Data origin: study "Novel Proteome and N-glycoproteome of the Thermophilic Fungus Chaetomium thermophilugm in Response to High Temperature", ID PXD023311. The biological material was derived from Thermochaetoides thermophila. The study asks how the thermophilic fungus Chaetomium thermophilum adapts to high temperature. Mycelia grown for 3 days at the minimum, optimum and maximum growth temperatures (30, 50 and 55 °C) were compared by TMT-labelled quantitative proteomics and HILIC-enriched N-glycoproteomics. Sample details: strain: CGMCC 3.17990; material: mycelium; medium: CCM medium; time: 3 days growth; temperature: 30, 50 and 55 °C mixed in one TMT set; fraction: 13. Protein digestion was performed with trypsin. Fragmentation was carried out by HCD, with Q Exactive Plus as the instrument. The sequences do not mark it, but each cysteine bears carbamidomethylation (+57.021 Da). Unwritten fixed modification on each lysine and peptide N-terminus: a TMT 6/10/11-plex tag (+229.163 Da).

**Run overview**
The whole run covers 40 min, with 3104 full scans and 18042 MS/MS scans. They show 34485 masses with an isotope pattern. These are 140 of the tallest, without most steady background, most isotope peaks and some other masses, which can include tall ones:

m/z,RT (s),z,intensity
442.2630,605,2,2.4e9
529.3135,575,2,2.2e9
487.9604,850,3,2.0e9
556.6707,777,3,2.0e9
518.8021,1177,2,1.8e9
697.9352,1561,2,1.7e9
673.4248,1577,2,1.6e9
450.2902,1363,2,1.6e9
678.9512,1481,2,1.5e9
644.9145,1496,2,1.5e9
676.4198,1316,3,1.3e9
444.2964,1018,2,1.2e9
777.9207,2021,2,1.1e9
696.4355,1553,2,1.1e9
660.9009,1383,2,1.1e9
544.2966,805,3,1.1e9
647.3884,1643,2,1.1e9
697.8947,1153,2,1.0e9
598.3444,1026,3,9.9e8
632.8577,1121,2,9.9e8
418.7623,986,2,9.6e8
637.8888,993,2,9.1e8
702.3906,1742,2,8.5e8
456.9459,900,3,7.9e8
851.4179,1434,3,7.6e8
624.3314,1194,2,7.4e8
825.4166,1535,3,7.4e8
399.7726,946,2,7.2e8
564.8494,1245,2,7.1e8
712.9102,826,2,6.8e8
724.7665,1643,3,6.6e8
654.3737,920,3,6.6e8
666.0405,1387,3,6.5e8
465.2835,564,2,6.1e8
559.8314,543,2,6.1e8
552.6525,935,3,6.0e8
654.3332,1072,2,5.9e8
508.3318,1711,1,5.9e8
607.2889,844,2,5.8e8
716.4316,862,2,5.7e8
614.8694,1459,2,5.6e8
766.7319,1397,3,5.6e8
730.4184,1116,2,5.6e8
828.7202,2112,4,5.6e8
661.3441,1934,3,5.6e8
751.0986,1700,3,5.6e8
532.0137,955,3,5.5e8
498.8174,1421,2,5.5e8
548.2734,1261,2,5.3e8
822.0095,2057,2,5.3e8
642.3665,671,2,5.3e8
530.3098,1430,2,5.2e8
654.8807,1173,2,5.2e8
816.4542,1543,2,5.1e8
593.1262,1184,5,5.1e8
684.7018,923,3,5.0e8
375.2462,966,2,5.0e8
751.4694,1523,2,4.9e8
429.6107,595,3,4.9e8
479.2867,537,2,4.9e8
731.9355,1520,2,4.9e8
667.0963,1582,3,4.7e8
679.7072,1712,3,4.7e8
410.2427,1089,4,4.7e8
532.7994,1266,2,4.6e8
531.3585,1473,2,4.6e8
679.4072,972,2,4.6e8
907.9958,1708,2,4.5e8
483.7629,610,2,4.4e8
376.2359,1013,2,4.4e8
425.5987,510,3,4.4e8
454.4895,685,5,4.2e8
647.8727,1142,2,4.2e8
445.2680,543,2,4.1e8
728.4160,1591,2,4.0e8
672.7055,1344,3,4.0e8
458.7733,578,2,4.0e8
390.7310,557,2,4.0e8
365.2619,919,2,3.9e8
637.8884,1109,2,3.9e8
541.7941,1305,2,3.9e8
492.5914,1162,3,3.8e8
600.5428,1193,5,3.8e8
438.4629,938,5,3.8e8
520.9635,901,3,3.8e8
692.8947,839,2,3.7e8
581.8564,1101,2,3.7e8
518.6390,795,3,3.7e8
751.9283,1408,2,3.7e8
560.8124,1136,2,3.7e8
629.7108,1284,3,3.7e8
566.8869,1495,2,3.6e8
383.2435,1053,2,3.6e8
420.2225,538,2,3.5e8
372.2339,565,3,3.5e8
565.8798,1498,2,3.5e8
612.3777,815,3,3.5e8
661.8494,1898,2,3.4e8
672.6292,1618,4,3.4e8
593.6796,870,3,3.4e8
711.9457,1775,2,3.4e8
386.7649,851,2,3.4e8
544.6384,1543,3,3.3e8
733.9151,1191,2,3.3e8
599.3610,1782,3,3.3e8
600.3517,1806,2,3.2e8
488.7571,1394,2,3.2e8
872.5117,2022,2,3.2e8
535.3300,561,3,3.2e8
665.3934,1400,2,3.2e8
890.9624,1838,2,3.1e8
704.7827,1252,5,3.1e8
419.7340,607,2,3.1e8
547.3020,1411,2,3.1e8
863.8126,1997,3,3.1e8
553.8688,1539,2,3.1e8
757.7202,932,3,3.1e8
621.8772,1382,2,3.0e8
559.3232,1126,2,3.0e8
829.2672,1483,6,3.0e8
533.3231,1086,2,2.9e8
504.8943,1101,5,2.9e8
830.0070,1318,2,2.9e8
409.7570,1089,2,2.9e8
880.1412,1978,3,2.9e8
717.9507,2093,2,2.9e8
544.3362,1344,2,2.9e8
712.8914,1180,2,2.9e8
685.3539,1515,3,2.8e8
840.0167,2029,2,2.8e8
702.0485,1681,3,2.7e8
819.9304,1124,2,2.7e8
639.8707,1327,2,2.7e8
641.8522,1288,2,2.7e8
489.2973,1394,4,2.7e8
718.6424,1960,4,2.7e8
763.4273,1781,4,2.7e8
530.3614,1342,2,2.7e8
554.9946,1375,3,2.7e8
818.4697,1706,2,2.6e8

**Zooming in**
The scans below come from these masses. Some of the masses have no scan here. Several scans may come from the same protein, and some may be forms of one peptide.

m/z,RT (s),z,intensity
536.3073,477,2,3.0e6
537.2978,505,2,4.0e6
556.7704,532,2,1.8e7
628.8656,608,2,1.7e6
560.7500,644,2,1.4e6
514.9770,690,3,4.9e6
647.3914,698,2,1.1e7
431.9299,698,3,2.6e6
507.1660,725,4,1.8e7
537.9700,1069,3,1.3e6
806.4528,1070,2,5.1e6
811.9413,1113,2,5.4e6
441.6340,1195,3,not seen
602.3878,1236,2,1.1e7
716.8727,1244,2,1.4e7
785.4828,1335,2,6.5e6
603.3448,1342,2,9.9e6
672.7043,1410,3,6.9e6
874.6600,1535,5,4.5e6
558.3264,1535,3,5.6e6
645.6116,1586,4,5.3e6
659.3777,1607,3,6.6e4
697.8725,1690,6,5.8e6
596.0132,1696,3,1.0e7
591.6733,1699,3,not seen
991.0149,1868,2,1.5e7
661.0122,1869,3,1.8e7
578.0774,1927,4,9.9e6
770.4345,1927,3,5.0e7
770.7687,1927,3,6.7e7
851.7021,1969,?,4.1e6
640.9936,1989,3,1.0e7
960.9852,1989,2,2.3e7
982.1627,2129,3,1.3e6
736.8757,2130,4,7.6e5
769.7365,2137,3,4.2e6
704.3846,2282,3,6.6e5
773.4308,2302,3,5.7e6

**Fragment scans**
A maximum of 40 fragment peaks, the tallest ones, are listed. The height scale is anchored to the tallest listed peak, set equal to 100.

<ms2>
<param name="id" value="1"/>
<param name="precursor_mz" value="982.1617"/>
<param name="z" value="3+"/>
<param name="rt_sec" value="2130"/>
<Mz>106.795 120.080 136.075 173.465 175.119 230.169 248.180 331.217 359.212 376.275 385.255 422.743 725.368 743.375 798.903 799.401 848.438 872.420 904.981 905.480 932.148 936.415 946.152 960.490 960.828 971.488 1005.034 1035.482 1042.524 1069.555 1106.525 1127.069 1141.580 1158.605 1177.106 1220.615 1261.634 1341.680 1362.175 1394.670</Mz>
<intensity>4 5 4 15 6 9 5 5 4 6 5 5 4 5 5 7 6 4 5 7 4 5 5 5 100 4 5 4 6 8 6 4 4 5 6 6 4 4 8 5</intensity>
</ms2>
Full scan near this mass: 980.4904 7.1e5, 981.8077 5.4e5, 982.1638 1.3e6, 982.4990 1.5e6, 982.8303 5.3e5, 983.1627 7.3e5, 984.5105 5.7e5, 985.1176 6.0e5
Peptide: EM[Oxidation]SVDEVAYGFLTVANEAMTRPIR
Probability correct: 0.90
Labelled peaks:
- 175.12: y1
- 385.26: y3
- 422.74: y7^2
- 1158.61: y10
- 1005.03: y18^2
- 1069.56: y19^2
- 1127.07: y20^2
- 359.21: b1
- 936.42: b6
- 1035.48: b7
- 1106.53: b8
- 1141.58: y10-17
- 1341.68: y12-17
- 743.38: b5-64
- 872.42: b6-64
- 971.49: b7-64
- 1042.52: b8-64
- 331.22: a1
- 960.83: p-64^3
- 120.08: imm F
- 136.08: imm Y
- 230.17: tag ion

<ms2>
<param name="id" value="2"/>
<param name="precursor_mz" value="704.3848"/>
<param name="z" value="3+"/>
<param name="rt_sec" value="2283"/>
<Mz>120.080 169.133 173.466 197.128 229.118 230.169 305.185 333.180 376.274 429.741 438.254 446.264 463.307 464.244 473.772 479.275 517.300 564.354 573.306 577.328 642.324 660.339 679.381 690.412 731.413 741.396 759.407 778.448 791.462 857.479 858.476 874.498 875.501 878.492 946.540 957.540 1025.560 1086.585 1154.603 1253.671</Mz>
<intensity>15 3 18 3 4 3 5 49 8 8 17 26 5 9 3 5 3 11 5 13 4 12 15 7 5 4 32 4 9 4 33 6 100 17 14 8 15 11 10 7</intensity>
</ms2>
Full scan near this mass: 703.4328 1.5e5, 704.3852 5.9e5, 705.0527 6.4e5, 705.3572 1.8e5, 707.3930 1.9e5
Peptide: DLDSVVVEFSTLLTTSR
Probability correct: 0.99
Labelled peaks:
- 464.24: y4
- 577.33: y5
- 690.41: y6
- 791.46: y7
- 878.49: y8
- 1025.56: y9
- 1154.60: y10
- 1253.67: y11
- 573.31: b3
- 660.34: b4
- 759.41: b5
- 858.48: b6
- 957.54: b7
- 1086.59: b8
- 642.32: b4-18
- 741.40: b5-18
- 731.41: a5
- 120.08: imm F
- 230.17: tag ion

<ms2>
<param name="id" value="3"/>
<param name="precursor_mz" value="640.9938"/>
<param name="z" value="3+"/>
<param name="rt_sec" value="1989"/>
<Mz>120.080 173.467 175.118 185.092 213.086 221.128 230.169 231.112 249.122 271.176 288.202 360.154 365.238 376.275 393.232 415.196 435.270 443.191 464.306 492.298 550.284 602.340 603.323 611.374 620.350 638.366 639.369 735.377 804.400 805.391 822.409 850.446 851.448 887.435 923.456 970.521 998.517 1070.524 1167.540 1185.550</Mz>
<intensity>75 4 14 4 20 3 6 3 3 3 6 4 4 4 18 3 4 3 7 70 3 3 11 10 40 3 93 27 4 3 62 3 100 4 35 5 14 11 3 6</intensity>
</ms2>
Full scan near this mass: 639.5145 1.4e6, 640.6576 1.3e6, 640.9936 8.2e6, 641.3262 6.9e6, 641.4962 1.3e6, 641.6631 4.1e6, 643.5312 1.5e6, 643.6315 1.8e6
Peptide: YVFPDFTSDQGFLR
Probability correct: 0.99
Labelled peaks:
- 175.12: y1
- 288.20: y2
- 435.27: y3
- 620.35: y5
- 735.38: y6
- 822.41: y7
- 923.46: y8
- 1070.52: y9
- 1185.55: y10
- 393.23: b1
- 492.30: b2
- 639.37: b3
- 851.45: b5
- 998.52: b6
- 271.18: y2-17
- 603.32: y5-17
- 804.40: y7-18
- 1167.54: y10-18
- 365.24: a1
- 464.31: a2
- 611.37: a3
- 970.52: a6
- 185.09: int(PD-28)
- 213.09: int(PD)
- 221.13: int(FT-28)
- 231.11: int(FT-18)
- 249.12: int(FT)
- 360.15: int(FPD)
- 120.08: imm F
- 230.17: tag ion

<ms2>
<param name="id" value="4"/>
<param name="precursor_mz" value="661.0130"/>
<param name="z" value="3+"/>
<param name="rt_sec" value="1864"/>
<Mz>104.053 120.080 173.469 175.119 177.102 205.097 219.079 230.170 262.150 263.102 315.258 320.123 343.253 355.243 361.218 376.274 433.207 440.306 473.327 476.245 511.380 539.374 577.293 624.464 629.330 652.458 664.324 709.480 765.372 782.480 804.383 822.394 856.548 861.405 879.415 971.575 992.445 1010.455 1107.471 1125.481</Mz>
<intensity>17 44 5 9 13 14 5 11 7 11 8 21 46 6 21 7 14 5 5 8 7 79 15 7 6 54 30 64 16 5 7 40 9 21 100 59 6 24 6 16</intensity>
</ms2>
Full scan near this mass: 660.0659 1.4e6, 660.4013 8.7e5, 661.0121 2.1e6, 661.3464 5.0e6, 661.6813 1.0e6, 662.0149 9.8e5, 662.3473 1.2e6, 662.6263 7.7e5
Peptide: IPVIGFDMGGTSTDVSR
Probability correct: 0.99
Labelled peaks:
- 175.12: y1
- 262.15: y2
- 361.22: y3
- 476.25: y4
- 577.29: y5
- 664.32: y6
- 765.37: y7
- 822.39: y8
- 879.42: y9
- 1010.46: y10
- 1125.48: y11
- 343.25: b1
- 440.31: b2
- 539.37: b3
- 652.46: b4
- 709.48: b5
- 856.55: b6
- 971.58: b7
- 804.38: y8-18
- 861.41: y9-18
- 992.45: y10-18
- 1107.47: y11-18
- 315.26: a1
- 511.38: a3
- 624.46: a4
- 177.10: int(GF-28)
- 205.10: int(GF)
- 263.10: int(FD)
- 320.12: int(GFD)
- 433.21: int(IGFD)
- 629.33: int(PVIGFD)
- 104.05: imm M
- 120.08: imm F
- 230.17: tag ion

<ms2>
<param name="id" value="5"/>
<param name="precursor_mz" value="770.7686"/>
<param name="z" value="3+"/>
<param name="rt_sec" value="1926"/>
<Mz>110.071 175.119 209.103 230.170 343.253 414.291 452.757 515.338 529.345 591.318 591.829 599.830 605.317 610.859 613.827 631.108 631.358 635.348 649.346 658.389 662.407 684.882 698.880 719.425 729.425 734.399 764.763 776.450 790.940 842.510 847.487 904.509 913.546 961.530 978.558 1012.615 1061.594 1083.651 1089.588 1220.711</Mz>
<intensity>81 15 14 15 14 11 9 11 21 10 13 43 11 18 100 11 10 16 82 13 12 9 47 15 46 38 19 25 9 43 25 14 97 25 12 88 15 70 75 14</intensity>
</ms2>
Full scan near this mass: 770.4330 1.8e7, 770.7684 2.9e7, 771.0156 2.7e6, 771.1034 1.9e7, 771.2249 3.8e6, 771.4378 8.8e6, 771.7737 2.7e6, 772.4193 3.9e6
Peptide: LATFGGAGGQHAVAIAEALGIR isolated at M+1
Probability correct: 0.99
Labelled peaks:
- 175.12: y1
- 529.35: y5
- 658.39: y6
- 729.43: y7
- 842.51: y8
- 913.55: y9
- 1012.62: y10
- 1083.65: y11
- 1220.71: y12
- 610.86: y12^2
- 343.25: b1
- 414.29: b2
- 515.34: b3
- 662.41: b4
- 719.43: b5
- 776.45: b6
- 847.49: b7
- 904.51: b8
- 961.53: b9
- 1089.59: b10
- 613.83: b11^2
- 649.35: b12^2
- 698.88: b13^2
- 734.40: b14^2
- 790.94: b15^2
- 605.32: b11-17^2
- 1061.59: a10
- 764.76: p-17^3
- 209.10: int(HA)
- 110.07: imm H
- 230.17: tag ion

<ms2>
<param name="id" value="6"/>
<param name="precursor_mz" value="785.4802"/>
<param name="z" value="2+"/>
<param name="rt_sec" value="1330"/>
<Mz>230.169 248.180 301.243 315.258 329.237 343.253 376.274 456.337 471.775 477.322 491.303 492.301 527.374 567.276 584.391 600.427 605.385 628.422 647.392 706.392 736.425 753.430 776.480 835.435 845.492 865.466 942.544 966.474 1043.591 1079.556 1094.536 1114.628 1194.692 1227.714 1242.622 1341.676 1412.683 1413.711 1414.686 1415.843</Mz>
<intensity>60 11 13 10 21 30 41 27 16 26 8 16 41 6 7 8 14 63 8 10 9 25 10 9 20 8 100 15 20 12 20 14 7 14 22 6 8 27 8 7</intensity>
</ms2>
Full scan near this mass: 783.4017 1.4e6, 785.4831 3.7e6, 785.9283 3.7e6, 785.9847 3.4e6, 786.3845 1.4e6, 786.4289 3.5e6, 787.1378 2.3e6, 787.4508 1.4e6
Peptide: LLATPPTGVDK
Probability correct: 0.99
Labelled peaks:
- 376.27: y1
- 491.30: y2
- 647.39: y4
- 845.49: y6
- 942.54: y7
- 471.78: y7^2
- 1043.59: y8
- 1114.63: y9
- 1227.71: y10
- 343.25: b1
- 456.34: b2
- 527.37: b3
- 628.42: b4
- 1194.69: b10
- 315.26: a1
- 600.43: a4
- 776.48: p-18^2
- 567.28: int(PPTGVD)
- 230.17: tag ion
Further peaks fit a co-eluting peptide: VYLMENDTK (2+, m/z 785.93): y2 477.32, b2 492.30, b3 605.39, y4 706.39, b4 736.43, y5 835.44, b5 865.47, y6 966.47, y7 1079.56, b7 1094.54, y8 1242.62

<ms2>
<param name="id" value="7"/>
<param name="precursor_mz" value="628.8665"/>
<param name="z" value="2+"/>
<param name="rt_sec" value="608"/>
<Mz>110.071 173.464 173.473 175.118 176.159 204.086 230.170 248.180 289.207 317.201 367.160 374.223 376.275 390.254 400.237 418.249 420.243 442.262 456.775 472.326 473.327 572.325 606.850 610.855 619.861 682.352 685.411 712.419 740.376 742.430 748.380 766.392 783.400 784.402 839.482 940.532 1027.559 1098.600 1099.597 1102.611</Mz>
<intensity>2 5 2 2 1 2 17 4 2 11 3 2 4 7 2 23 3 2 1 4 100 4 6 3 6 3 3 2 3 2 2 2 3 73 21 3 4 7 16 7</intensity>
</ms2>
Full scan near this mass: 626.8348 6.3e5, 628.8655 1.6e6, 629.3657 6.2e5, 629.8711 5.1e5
Peptide: STPGPDPK
Probability correct: 0.99
Labelled peaks:
- 376.28: y1
- 473.33: y2
- 685.41: y4
- 742.43: y5
- 839.48: y6
- 420.24: y6^2
- 940.53: y7
- 317.20: b1
- 418.25: b2
- 572.33: b4
- 784.40: b6
- 400.24: b2-18
- 766.39: b6-18
- 289.21: a1
- 390.25: a2
- 619.86: p-18^2
- 367.16: int(PGPD)
- 230.17: tag ion

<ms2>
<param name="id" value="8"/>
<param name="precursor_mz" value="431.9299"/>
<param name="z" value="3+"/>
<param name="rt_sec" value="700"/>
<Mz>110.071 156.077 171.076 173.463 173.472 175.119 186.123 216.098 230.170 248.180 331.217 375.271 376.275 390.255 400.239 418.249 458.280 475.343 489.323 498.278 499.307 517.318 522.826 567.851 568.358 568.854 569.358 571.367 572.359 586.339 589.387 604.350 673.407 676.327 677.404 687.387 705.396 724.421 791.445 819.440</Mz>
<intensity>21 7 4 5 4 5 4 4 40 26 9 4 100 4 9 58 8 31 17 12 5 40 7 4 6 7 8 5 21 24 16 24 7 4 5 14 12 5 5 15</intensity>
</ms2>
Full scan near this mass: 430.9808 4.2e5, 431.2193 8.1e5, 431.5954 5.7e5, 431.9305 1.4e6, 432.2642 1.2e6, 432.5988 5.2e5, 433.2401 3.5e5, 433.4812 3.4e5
Peptide: TSVSTNVK
Probability correct: 0.99
Labelled peaks:
- 376.28: y1
- 475.34: y2
- 589.39: y3
- 331.22: b1
- 418.25: b2
- 517.32: b3
- 604.35: b4
- 705.40: b5
- 819.44: b6
- 572.36: y3-17
- 673.41: y4-17
- 400.24: b2-18
- 499.31: b3-18
- 586.34: b4-18
- 687.39: b5-18
- 390.26: a2
- 489.32: a3
- 677.40: a5
- 791.45: a6
- 216.10: int(TN)
- 230.17: tag ion

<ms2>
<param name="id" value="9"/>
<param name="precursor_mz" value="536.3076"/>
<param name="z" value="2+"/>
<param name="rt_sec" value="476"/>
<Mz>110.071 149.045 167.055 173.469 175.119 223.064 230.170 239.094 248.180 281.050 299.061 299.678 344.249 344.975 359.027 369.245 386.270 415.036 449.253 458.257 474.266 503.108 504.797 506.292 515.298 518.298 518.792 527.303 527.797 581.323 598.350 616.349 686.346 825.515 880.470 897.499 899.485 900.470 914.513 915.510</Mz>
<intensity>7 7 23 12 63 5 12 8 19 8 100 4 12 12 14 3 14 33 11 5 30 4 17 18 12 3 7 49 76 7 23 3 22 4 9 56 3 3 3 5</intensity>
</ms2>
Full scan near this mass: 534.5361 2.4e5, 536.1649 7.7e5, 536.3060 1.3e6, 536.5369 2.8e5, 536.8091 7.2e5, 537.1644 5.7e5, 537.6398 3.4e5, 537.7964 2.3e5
Peptide: unidentified

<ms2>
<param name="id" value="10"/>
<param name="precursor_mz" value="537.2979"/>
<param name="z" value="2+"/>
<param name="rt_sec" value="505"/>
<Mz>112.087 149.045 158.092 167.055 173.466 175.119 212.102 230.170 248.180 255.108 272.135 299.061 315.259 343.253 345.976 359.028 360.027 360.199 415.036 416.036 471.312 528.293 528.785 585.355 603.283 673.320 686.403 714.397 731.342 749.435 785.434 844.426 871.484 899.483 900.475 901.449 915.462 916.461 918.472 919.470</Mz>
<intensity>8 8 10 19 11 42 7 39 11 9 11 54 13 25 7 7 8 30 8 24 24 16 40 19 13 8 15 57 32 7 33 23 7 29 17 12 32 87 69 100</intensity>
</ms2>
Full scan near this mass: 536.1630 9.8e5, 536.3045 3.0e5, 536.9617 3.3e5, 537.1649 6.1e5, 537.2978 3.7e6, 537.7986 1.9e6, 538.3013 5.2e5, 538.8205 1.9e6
Peptide: LQNEANR
Probability correct: 0.99
Labelled peaks:
- 175.12: y1
- 360.20: y3
- 603.28: y5
- 731.34: y6
- 343.25: b1
- 471.31: b2
- 585.36: b3
- 714.40: b4
- 785.43: b5
- 899.48: b6
- 158.09: y1-17
- 272.14: y2-17
- 315.26: a1
- 686.40: a4
- 871.48: a6
- 528.29: p-18^2
- 528.79: p-17^2
- 112.09: imm R-17
- 230.17: tag ion

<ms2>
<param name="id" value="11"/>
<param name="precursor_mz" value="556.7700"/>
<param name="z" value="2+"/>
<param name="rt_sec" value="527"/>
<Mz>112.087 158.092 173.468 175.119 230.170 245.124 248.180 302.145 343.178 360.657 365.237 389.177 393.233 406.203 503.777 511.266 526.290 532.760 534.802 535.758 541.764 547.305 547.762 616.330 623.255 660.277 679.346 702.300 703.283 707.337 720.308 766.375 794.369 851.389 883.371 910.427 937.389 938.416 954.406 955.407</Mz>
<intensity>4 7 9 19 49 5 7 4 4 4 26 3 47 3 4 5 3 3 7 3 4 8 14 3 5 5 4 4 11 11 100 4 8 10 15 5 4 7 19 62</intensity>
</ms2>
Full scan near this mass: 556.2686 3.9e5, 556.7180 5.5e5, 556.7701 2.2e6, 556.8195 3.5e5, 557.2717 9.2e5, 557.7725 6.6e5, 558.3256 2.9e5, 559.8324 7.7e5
Peptide: YPGCSGSR
Probability correct: 0.99
Labelled peaks:
- 175.12: y1
- 406.20: y4
- 623.26: y6
- 720.31: y7
- 360.66: y7^2
- 393.23: b1
- 547.31: b3
- 707.34: b4
- 794.37: b5
- 851.39: b6
- 938.42: b7
- 158.09: y1-17
- 245.12: y2-17
- 302.15: y3-17
- 389.18: y4-17
- 702.30: y7-18
- 703.28: y7-17
- 365.24: a1
- 679.35: a4
- 766.38: a5
- 910.43: a7
- 547.76: p-18^2
- 112.09: imm R-17
- 230.17: tag ion

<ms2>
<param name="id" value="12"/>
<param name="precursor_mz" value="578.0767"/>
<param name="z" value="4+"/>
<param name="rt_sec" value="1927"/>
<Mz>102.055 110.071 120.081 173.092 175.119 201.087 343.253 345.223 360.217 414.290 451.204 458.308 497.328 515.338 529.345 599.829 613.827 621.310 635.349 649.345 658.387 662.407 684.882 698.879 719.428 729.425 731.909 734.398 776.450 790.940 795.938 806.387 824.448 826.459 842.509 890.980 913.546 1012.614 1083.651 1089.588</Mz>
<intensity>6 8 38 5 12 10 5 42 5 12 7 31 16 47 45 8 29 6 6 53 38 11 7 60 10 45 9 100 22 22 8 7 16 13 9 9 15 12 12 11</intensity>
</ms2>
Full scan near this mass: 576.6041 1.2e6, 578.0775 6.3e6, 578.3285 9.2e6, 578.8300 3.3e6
Peptide: LATFGGAGGQHAVAIAEALGIR
Probability correct: 0.99
Labelled peaks:
- 175.12: y1
- 345.22: y3
- 458.31: y4
- 529.35: y5
- 658.39: y6
- 729.43: y7
- 842.51: y8
- 913.55: y9
- 1012.61: y10
- 1083.65: y11
- 731.91: y15^2
- 795.94: y17^2
- 824.45: y18^2
- 343.25: b1
- 414.29: b2
- 515.34: b3
- 662.41: b4
- 719.43: b5
- 776.45: b6
- 1089.59: b10
- 613.83: b11^2
- 649.35: b12^2
- 698.88: b13^2
- 734.40: b14^2
- 790.94: b15^2
- 826.46: b16^2
- 890.98: b17^2
- 497.33: b3-18
- 173.09: int(AT)
- 201.09: int(AE)
- 102.06: imm E
- 110.07: imm H
- 120.08: imm F

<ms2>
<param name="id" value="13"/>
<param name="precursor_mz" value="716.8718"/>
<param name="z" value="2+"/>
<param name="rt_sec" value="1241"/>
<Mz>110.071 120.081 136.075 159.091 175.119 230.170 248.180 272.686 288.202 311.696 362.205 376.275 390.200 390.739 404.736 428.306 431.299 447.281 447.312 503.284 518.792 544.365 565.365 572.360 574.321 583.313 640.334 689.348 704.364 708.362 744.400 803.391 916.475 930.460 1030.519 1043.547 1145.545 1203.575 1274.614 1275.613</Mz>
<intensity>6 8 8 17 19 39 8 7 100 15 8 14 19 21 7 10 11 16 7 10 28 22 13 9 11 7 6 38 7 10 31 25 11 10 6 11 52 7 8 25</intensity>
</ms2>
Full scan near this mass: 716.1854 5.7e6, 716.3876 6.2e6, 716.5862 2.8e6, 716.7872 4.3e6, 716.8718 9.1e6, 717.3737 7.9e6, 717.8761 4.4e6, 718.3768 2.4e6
Peptide: CLADNINDLR
Probability correct: 0.99
Labelled peaks:
- 175.12: y1
- 288.20: y2
- 744.40: y6
- 930.46: y8
- 1043.55: y9
- 390.20: b1
- 503.28: b2
- 574.32: b3
- 689.35: b4
- 803.39: b5
- 916.48: b6
- 1030.52: b7
- 1145.55: b8
- 362.21: a1
- 708.36: p-17^2
- 230.17: tag ion

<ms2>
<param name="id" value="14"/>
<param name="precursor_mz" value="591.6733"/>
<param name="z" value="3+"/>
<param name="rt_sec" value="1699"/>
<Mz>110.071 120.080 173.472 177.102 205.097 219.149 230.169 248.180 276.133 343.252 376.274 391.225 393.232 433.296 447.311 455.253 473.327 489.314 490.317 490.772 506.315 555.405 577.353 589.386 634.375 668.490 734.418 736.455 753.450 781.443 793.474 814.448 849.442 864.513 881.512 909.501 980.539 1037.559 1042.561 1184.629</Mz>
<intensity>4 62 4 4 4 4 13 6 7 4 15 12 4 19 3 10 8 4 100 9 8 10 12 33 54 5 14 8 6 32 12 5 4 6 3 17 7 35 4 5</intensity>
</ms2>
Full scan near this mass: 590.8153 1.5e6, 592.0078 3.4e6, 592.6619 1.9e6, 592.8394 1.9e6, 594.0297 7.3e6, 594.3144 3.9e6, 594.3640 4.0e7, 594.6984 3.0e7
Peptide: YIAGFQAGFVGGK
Probability correct: 0.99
Labelled peaks:
- 376.27: y1
- 433.30: y2
- 490.32: y3
- 589.39: y4
- 736.46: y5
- 793.47: y6
- 864.51: y7
- 393.23: b1
- 506.32: b2
- 577.35: b3
- 634.38: b4
- 781.44: b5
- 909.50: b6
- 980.54: b7
- 1037.56: b8
- 1184.63: b9
- 753.45: a5
- 881.51: a6
- 177.10: int(GF-28)
- 205.10: int(GF)
- 276.13: int(FQ)
- 120.08: imm F
- 230.17: tag ion

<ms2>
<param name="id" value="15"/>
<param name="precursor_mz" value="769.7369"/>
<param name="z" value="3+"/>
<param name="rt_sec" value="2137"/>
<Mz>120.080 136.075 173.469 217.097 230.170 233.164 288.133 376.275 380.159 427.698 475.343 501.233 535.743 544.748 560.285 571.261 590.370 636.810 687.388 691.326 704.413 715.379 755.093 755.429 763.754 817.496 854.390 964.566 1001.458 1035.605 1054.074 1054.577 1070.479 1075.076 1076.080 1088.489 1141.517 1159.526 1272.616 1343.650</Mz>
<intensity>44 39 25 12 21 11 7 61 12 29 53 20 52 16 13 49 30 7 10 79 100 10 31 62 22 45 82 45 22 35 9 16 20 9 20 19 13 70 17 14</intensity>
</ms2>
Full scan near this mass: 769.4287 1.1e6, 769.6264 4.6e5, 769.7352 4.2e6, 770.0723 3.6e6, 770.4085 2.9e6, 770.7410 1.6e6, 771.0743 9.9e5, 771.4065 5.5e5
Peptide: ESNMYFSAIAFINDVK
Probability correct: 0.99
Labelled peaks:
- 376.28: y1
- 475.34: y2
- 590.37: y3
- 704.41: y4
- 817.50: y5
- 964.57: y6
- 1035.61: y7
- 560.29: b3
- 691.33: b4
- 854.39: b5
- 1001.46: b6
- 1088.49: b7
- 1159.53: b8
- 1272.62: b9
- 1343.65: b10
- 687.39: y4-17
- 1070.48: b7-18
- 1141.52: b8-18
- 120.08: imm F
- 136.08: imm Y
- 230.17: tag ion

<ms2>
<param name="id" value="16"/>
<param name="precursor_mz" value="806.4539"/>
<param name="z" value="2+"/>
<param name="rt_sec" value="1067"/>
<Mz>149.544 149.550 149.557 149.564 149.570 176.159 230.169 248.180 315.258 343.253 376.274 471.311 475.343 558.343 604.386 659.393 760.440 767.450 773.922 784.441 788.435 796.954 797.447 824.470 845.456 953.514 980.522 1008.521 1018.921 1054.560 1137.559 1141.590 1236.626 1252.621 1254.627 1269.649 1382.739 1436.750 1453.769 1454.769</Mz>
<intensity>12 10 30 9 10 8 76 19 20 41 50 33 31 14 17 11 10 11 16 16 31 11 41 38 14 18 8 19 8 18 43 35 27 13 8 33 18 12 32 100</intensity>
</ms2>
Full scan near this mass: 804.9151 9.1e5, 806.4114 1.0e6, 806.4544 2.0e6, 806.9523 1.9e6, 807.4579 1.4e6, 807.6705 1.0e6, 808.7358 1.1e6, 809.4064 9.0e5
Peptide: LQSTEGYEVK
Probability correct: 0.99
Labelled peaks:
- 376.27: y1
- 475.34: y2
- 604.39: y3
- 767.45: y4
- 824.47: y5
- 953.51: y6
- 1054.56: y7
- 1141.59: y8
- 1269.65: y9
- 343.25: b1
- 471.31: b2
- 558.34: b3
- 659.39: b4
- 788.44: b5
- 845.46: b6
- 1008.52: b7
- 1137.56: b8
- 1236.63: b9
- 1252.62: y9-17
- 315.26: a1
- 760.44: a5
- 980.52: a7
- 797.45: p-18^2
- 230.17: tag ion

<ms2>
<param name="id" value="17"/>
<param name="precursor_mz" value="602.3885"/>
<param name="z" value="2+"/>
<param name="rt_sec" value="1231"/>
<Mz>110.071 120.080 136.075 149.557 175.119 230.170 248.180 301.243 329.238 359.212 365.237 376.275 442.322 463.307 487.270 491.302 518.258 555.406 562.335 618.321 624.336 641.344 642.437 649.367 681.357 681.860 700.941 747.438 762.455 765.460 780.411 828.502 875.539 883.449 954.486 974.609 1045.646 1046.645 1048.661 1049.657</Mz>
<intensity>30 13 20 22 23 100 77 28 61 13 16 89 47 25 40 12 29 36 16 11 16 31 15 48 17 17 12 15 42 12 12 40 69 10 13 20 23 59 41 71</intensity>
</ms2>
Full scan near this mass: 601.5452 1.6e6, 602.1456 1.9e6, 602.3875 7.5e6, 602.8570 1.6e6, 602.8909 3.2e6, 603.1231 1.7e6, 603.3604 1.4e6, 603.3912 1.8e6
Peptide: VLLSADK
Probability correct: 0.99
Labelled peaks:
- 376.28: y1
- 491.30: y2
- 562.34: y3
- 649.37: y4
- 762.46: y5
- 875.54: y6
- 329.24: b1
- 442.32: b2
- 555.41: b3
- 642.44: b4
- 828.50: b6
- 301.24: a1
- 230.17: tag ion

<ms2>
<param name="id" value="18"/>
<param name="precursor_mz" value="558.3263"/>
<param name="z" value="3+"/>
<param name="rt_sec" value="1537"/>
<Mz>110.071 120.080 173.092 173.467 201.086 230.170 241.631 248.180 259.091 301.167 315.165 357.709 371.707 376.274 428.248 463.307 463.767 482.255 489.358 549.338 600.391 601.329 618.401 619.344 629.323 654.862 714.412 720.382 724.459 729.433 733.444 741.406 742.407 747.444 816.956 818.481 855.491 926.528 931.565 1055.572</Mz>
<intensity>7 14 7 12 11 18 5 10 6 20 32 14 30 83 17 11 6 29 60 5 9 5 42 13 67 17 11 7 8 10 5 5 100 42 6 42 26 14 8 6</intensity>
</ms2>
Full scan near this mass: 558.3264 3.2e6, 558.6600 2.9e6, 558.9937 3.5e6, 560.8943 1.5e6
Peptide: HDFLLAEELK
Probability correct: 0.99
Labelled peaks:
- 376.27: y1
- 489.36: y2
- 618.40: y3
- 747.44: y4
- 818.48: y5
- 931.57: y6
- 482.26: b2
- 241.63: b2^2
- 629.32: b3
- 315.17: b3^2
- 742.41: b4
- 371.71: b4^2
- 855.49: b5
- 428.25: b5^2
- 926.53: b6
- 463.77: b6^2
- 1055.57: b7
- 600.39: y3-18
- 729.43: y4-18
- 601.33: a3
- 714.41: a4
- 173.09: int(AE-28)
- 201.09: int(AE)
- 259.09: int(EE)
- 110.07: imm H
- 120.08: imm F
- 230.17: tag ion

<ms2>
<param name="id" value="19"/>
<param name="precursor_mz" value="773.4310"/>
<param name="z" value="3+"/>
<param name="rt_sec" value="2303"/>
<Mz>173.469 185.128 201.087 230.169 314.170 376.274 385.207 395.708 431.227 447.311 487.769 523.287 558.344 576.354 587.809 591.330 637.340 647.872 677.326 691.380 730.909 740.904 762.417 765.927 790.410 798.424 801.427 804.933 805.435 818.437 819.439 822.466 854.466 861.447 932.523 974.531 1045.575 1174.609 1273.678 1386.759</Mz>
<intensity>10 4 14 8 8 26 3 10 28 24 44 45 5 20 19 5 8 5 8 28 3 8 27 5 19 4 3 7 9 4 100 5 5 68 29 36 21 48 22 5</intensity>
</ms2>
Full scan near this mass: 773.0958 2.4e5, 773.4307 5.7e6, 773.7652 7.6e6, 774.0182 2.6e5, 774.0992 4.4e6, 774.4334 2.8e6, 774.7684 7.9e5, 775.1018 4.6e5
Peptide: TCWLALAEVILGADEAK
Probability correct: 0.99
Labelled peaks:
- 376.27: y1
- 447.31: y2
- 576.35: y3
- 691.38: y4
- 762.42: y5
- 819.44: y6
- 932.52: y7
- 677.33: b3
- 790.41: b4
- 861.45: b5
- 974.53: b6
- 1045.58: b7
- 1174.61: b8
- 1273.68: b9
- 1386.76: b10
- 558.34: y3-18
- 801.43: y6-18
- 185.13: int(LA)
- 201.09: int(AE)
- 314.17: int(LAE)
- 385.21: int(ALAE)
- 230.17: tag ion

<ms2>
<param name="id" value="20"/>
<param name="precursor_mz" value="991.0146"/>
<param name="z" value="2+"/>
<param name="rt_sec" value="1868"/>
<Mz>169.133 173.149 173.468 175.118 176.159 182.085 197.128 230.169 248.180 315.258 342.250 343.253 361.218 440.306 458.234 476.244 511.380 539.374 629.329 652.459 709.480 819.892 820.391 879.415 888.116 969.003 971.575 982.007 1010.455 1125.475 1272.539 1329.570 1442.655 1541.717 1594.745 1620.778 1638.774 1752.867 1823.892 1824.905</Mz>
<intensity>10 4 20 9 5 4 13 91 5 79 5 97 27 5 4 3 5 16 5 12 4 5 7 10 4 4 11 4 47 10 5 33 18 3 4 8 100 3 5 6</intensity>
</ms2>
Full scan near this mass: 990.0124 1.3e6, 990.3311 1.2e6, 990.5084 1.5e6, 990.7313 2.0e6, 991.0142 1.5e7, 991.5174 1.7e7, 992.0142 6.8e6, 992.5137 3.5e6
Same neutral mass as scan 4, at another charge and at about the same time. The peaks in common include scan 4's b5, b7, y1, y3, y4, y9, y10 and y11.
Peptide: IPVIGFDMGGTSTDVSR
Probability correct: 0.99
Labelled peaks:
- 175.12: y1
- 361.22: y3
- 476.24: y4
- 879.42: y9
- 1010.46: y10
- 1125.48: y11
- 1272.54: y12
- 1329.57: y13
- 1442.66: y14
- 1541.72: y15
- 1638.77: y16
- 819.89: y16^2
- 343.25: b1
- 440.31: b2
- 539.37: b3
- 652.46: b4
- 709.48: b5
- 971.58: b7
- 458.23: y4-18
- 1620.78: y16-18
- 315.26: a1
- 511.38: a3
- 982.01: p-18^2
- 169.13: int(PV-28)
- 197.13: int(PV)
- 629.33: int(PVIGFD)
- 230.17: tag ion
- 820.39: y16^2 iso1

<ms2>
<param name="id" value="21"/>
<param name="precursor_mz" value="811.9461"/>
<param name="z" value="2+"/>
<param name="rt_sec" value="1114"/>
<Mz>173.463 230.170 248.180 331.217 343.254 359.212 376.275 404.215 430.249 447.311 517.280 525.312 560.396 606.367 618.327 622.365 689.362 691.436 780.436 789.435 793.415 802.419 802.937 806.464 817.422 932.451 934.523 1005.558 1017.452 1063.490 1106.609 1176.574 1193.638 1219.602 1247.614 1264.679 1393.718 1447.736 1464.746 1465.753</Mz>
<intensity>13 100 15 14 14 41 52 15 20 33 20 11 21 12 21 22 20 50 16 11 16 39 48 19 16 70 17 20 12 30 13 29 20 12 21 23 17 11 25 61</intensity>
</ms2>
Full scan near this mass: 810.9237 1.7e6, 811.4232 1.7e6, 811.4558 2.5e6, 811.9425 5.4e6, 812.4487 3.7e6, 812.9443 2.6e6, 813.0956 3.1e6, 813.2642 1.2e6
Peptide: EASTAQDMLAK
Probability correct: 0.99
Labelled peaks:
- 376.28: y1
- 447.31: y2
- 560.40: y3
- 691.44: y4
- 806.46: y5
- 934.52: y6
- 1005.56: y7
- 1106.61: y8
- 1193.64: y9
- 1264.68: y10
- 359.21: b1
- 430.25: b2
- 517.28: b3
- 618.33: b4
- 689.36: b5
- 817.42: b6
- 932.45: b7
- 1063.49: b8
- 1176.57: b9
- 1247.61: b10
- 789.44: y5-17
- 331.22: a1
- 802.94: p-18^2
- 230.17: tag ion

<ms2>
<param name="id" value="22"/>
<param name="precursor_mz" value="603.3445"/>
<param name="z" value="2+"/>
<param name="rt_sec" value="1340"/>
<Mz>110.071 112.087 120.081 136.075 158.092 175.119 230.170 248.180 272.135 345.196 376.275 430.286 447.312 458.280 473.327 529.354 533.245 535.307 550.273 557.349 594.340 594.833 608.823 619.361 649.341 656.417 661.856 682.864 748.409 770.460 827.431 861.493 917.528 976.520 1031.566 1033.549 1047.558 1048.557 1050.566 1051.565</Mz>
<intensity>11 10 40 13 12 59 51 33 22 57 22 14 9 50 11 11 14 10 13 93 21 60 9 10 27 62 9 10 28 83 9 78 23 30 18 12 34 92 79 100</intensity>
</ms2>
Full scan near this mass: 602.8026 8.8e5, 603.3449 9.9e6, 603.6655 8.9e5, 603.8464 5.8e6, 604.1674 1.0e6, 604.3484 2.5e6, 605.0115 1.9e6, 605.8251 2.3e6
Peptide: DLVVNFNR
Probability correct: 0.99
Labelled peaks:
- 175.12: y1
- 550.27: y4
- 649.34: y5
- 748.41: y6
- 861.49: y7
- 345.20: b1
- 458.28: b2
- 557.35: b3
- 656.42: b4
- 770.46: b5
- 917.53: b6
- 1031.57: b7
- 158.09: y1-17
- 272.14: y2-17
- 533.25: y4-17
- 430.29: a2
- 529.35: a3
- 594.34: p-18^2
- 594.83: p-17^2
- 112.09: imm R-17
- 120.08: imm F
- 230.17: tag ion

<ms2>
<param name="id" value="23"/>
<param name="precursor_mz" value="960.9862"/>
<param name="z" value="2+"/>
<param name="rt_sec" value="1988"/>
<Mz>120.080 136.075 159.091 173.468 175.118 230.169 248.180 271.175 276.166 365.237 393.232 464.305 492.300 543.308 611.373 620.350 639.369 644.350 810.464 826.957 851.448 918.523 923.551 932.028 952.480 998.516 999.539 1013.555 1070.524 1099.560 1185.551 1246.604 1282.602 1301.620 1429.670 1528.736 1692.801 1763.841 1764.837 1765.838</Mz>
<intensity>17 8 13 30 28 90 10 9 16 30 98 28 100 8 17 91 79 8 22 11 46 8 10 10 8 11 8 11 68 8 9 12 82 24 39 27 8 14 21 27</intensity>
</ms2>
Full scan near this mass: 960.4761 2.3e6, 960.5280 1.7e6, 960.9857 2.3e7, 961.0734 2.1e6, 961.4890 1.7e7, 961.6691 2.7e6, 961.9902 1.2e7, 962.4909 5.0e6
Same neutral mass as scan 3, at another charge and at about the same time. Shared peaks include that scan's b2, b3, b5, b6, y1, y5, y9 and y10.
Peptide: YVFPDFTSDQGFLR
Probability correct: 0.99
Labelled peaks:
- 175.12: y1
- 620.35: y5
- 1070.52: y9
- 1185.55: y10
- 1282.60: y11
- 1528.74: y13
- 393.23: b1
- 492.30: b2
- 639.37: b3
- 851.45: b5
- 998.52: b6
- 1099.56: b7
- 1301.62: b9
- 1429.67: b10
- 271.18: y2-17
- 365.24: a1
- 464.31: a2
- 611.37: a3
- 952.48: p-17^2
- 120.08: imm F
- 136.08: imm Y
- 230.17: tag ion

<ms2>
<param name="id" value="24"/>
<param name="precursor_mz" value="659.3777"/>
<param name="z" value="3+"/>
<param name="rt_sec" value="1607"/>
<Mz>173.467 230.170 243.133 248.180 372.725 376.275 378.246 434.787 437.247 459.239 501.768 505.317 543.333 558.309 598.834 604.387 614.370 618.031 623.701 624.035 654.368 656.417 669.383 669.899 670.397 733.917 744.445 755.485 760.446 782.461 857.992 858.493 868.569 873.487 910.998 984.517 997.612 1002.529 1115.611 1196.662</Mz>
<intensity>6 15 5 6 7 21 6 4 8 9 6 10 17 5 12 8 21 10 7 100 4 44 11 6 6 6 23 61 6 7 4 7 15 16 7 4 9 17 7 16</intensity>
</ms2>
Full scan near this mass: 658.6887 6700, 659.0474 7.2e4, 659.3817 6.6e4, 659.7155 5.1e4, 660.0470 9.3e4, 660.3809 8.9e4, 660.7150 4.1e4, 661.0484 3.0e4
Peptide: unassigned

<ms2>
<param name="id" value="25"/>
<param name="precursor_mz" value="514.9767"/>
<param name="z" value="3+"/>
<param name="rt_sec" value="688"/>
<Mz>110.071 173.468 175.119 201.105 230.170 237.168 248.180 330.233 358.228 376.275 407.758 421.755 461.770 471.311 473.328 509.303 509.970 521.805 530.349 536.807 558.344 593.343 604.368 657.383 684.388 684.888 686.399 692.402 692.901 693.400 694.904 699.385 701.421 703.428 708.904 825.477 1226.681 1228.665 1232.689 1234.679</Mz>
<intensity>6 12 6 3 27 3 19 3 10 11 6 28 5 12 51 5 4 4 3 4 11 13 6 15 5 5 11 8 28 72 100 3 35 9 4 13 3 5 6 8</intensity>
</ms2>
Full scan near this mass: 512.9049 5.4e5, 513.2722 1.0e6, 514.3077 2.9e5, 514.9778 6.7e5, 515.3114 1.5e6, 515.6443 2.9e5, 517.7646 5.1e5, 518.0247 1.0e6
Peptide: QLSQRPMPK
Probability correct: 0.99
Labelled peaks:
- 376.28: y1
- 473.33: y2
- 237.17: y2^2
- 604.37: y3
- 701.42: y4
- 536.81: y7^2
- 358.23: b1
- 471.31: b2
- 558.34: b3
- 686.40: b4
- 421.76: b5^2
- 684.39: y4-17
- 825.48: b5-17
- 461.77: b6-17^2
- 330.23: a1
- 530.35: a3
- 509.30: p-17^3
- 230.17: tag ion

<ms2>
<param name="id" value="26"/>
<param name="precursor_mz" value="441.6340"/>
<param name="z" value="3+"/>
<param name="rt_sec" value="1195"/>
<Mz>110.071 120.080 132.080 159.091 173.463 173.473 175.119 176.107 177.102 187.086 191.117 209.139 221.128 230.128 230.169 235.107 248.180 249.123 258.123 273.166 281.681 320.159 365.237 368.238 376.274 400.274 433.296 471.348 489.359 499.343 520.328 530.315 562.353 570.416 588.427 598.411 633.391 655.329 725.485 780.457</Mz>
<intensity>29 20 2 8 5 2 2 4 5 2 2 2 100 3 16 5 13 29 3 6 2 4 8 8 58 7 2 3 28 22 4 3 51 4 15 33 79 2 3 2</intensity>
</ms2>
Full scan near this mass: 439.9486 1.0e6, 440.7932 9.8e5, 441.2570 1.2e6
Peptide: GLVVHVLK
Probability correct: 0.99
Labelled peaks:
- 376.27: y1
- 489.36: y2
- 588.43: y3
- 725.49: y4
- 400.27: b2
- 499.34: b3
- 598.41: b4
- 368.24: b5^2
- 570.42: y3-18
- 471.35: a3
- 110.07: imm H
- 230.17: tag ion

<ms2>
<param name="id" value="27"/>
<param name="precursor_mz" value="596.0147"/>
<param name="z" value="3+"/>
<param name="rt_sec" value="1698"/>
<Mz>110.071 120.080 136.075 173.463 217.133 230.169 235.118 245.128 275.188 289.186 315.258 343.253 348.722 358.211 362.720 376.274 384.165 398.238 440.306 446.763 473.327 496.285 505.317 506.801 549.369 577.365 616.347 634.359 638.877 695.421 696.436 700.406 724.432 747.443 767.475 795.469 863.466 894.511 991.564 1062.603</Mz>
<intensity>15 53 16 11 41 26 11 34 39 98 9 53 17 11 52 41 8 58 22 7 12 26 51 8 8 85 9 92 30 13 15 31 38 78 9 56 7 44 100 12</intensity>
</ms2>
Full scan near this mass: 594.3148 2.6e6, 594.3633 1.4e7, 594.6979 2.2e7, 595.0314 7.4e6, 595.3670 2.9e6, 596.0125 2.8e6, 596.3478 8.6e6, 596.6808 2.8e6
Peptide: IPHFAPFLEEK
Probability correct: 0.99
Labelled peaks:
- 376.27: y1
- 505.32: y2
- 634.36: y3
- 747.44: y4
- 894.51: y5
- 991.56: y6
- 496.29: y6^2
- 1062.60: y7
- 343.25: b1
- 440.31: b2
- 577.37: b3
- 289.19: b3^2
- 724.43: b4
- 362.72: b4^2
- 795.47: b5
- 398.24: b5^2
- 446.76: b6^2
- 616.35: y3-18
- 315.26: a1
- 549.37: a3
- 696.44: a4
- 767.48: a5
- 217.13: int(PF-28)
- 235.12: int(PH)
- 245.13: int(PF)
- 358.21: int(PFL)
- 110.07: imm H
- 120.08: imm F
- 230.17: tag ion

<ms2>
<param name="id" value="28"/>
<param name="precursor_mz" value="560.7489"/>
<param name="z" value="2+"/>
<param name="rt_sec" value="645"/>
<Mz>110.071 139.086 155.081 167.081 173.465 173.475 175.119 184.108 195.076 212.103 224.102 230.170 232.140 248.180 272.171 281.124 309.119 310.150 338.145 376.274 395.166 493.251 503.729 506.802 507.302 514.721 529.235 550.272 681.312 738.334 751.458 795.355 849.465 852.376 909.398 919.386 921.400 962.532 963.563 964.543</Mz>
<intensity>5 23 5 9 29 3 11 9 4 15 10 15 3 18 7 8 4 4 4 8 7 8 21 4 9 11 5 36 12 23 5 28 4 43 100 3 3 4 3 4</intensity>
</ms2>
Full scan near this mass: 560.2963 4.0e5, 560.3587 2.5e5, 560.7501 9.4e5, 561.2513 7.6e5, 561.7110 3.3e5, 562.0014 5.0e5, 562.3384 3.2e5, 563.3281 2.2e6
Peptide: no reliable match

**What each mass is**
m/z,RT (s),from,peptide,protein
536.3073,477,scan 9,no label,-
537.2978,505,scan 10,LQNEANR,Putative actin-related protein (G0S519)
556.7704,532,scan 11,YPGCSGSR,Putative oxysterol binding protein (G0SDA8)
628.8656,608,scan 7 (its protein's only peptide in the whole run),STPGPDPK,Hemerythrin-like domain-containing protein (G0SC01) (rests on one peptide)
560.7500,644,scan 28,no label,-
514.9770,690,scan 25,QLSQRPMPK,tRNA methyltransferase-like protein (G0SGP2)
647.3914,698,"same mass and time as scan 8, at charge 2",TSVSTNVK,Putative oxysterol binding protein (G0SDA8)
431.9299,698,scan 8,TSVSTNVK,Putative oxysterol binding protein (G0SDA8)
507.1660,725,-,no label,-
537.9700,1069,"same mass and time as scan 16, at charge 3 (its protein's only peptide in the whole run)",LQSTEGYEVK,Uncharacterized protein (G0SHZ5) (rests on one peptide)
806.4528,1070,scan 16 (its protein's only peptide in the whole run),LQSTEGYEVK,Uncharacterized protein (G0SHZ5) (rests on one peptide)
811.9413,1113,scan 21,EASTAQDMLAK,Putative oxysterol binding protein (G0SDA8)
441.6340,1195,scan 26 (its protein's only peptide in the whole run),GLVVHVLK,NUP192 (rests on one peptide)
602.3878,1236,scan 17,VLLSADK,tRNA methyltransferase-like protein (G0SGP2)
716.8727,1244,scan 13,CLADNINDLR,Putative oxysterol binding protein (G0SDA8)
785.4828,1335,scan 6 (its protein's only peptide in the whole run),LLATPPTGVDK,Mob1 family protein (G0S5I0) (rests on one peptide)
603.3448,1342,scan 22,DLVVNFNR,Putative actin-related protein (G0S519)
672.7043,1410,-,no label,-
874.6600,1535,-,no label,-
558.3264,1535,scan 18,HDFLLAEELK,Putative actin-related protein (G0S519)
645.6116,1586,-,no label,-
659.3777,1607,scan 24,no label,-
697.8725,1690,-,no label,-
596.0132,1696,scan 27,IPHFAPFLEEK,Putative actin-related protein (G0S519)
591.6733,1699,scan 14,YIAGFQAGFVGGK,Putative oxysterol binding protein (G0SDA8)
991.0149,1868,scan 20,IPVIGFDMGGTSTDVSR,Putative oxysterol binding protein (G0SDA8)
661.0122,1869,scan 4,IPVIGFDMGGTSTDVSR,Putative oxysterol binding protein (G0SDA8)
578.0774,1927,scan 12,LATFGGAGGQHAVAIAEALGIR,Putative oxysterol binding protein (G0SDA8)
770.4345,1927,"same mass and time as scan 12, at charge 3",LATFGGAGGQHAVAIAEALGIR,Putative oxysterol binding protein (G0SDA8)
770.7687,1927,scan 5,LATFGGAGGQHAVAIAEALGIR isolated at M+1,Putative oxysterol binding protein (G0SDA8)
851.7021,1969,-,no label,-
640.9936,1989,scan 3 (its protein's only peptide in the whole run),YVFPDFTSDQGFLR,Importin N-terminal domain-containing protein (G0S0Y8) (rests on one peptide)
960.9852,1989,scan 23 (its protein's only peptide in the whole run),YVFPDFTSDQGFLR,Importin N-terminal domain-containing protein (G0S0Y8) (rests on one peptide)
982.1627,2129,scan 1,EM[Oxidation]SVDEVAYGFLTVANEAMTRPIR,Putative oxysterol binding protein (G0SDA8)
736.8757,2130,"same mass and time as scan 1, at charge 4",EM[Oxidation]SVDEVAYGFLTVANEAMTRPIR,Putative oxysterol binding protein (G0SDA8)
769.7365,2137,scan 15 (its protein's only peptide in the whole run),ESNMYFSAIAFINDVK,Serine/threonine-protein phosphatase 2A activator (G0SAI0) (rests on one peptide)
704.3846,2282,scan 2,DLDSVVVEFSTLLTTSR,Putative oxysterol binding protein (G0SDA8)
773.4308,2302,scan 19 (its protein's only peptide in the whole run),TCWLALAEVILGADEAK,Large ribosomal subunit protein mL50 (G0S991) (rests on one peptide)

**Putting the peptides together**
- Scans 1, 2, 4, 5, 8, 11, 12, 13, 14, 20 and 21: 9 peptides of Putative oxysterol binding protein (CTHT_0051110, G0SDA8, Chaetomium thermophilum). These scans cover residues 87-97, 523-539, 1304-1316, 1373-1389, 1507-1530, 1545-1566, 1827-1834 and 1976-1993 of its 2394 residues.
- Scans 10, 18, 22 and 27: 4 peptides of Putative actin-related protein (CTHT_0023770, G0S519, Chaetomium thermophilum). These scans cover residues 54-60, 194-201, 408-417 and 672-682 of its 747 residues.
- Scans 17 and 25: 2 peptides of tRNA methyltransferase-like protein (CTHT_0067060, G0SGP2, Chaetomium thermophilum). These scans cover residues 142-150 and 163-169 of its 505 residues.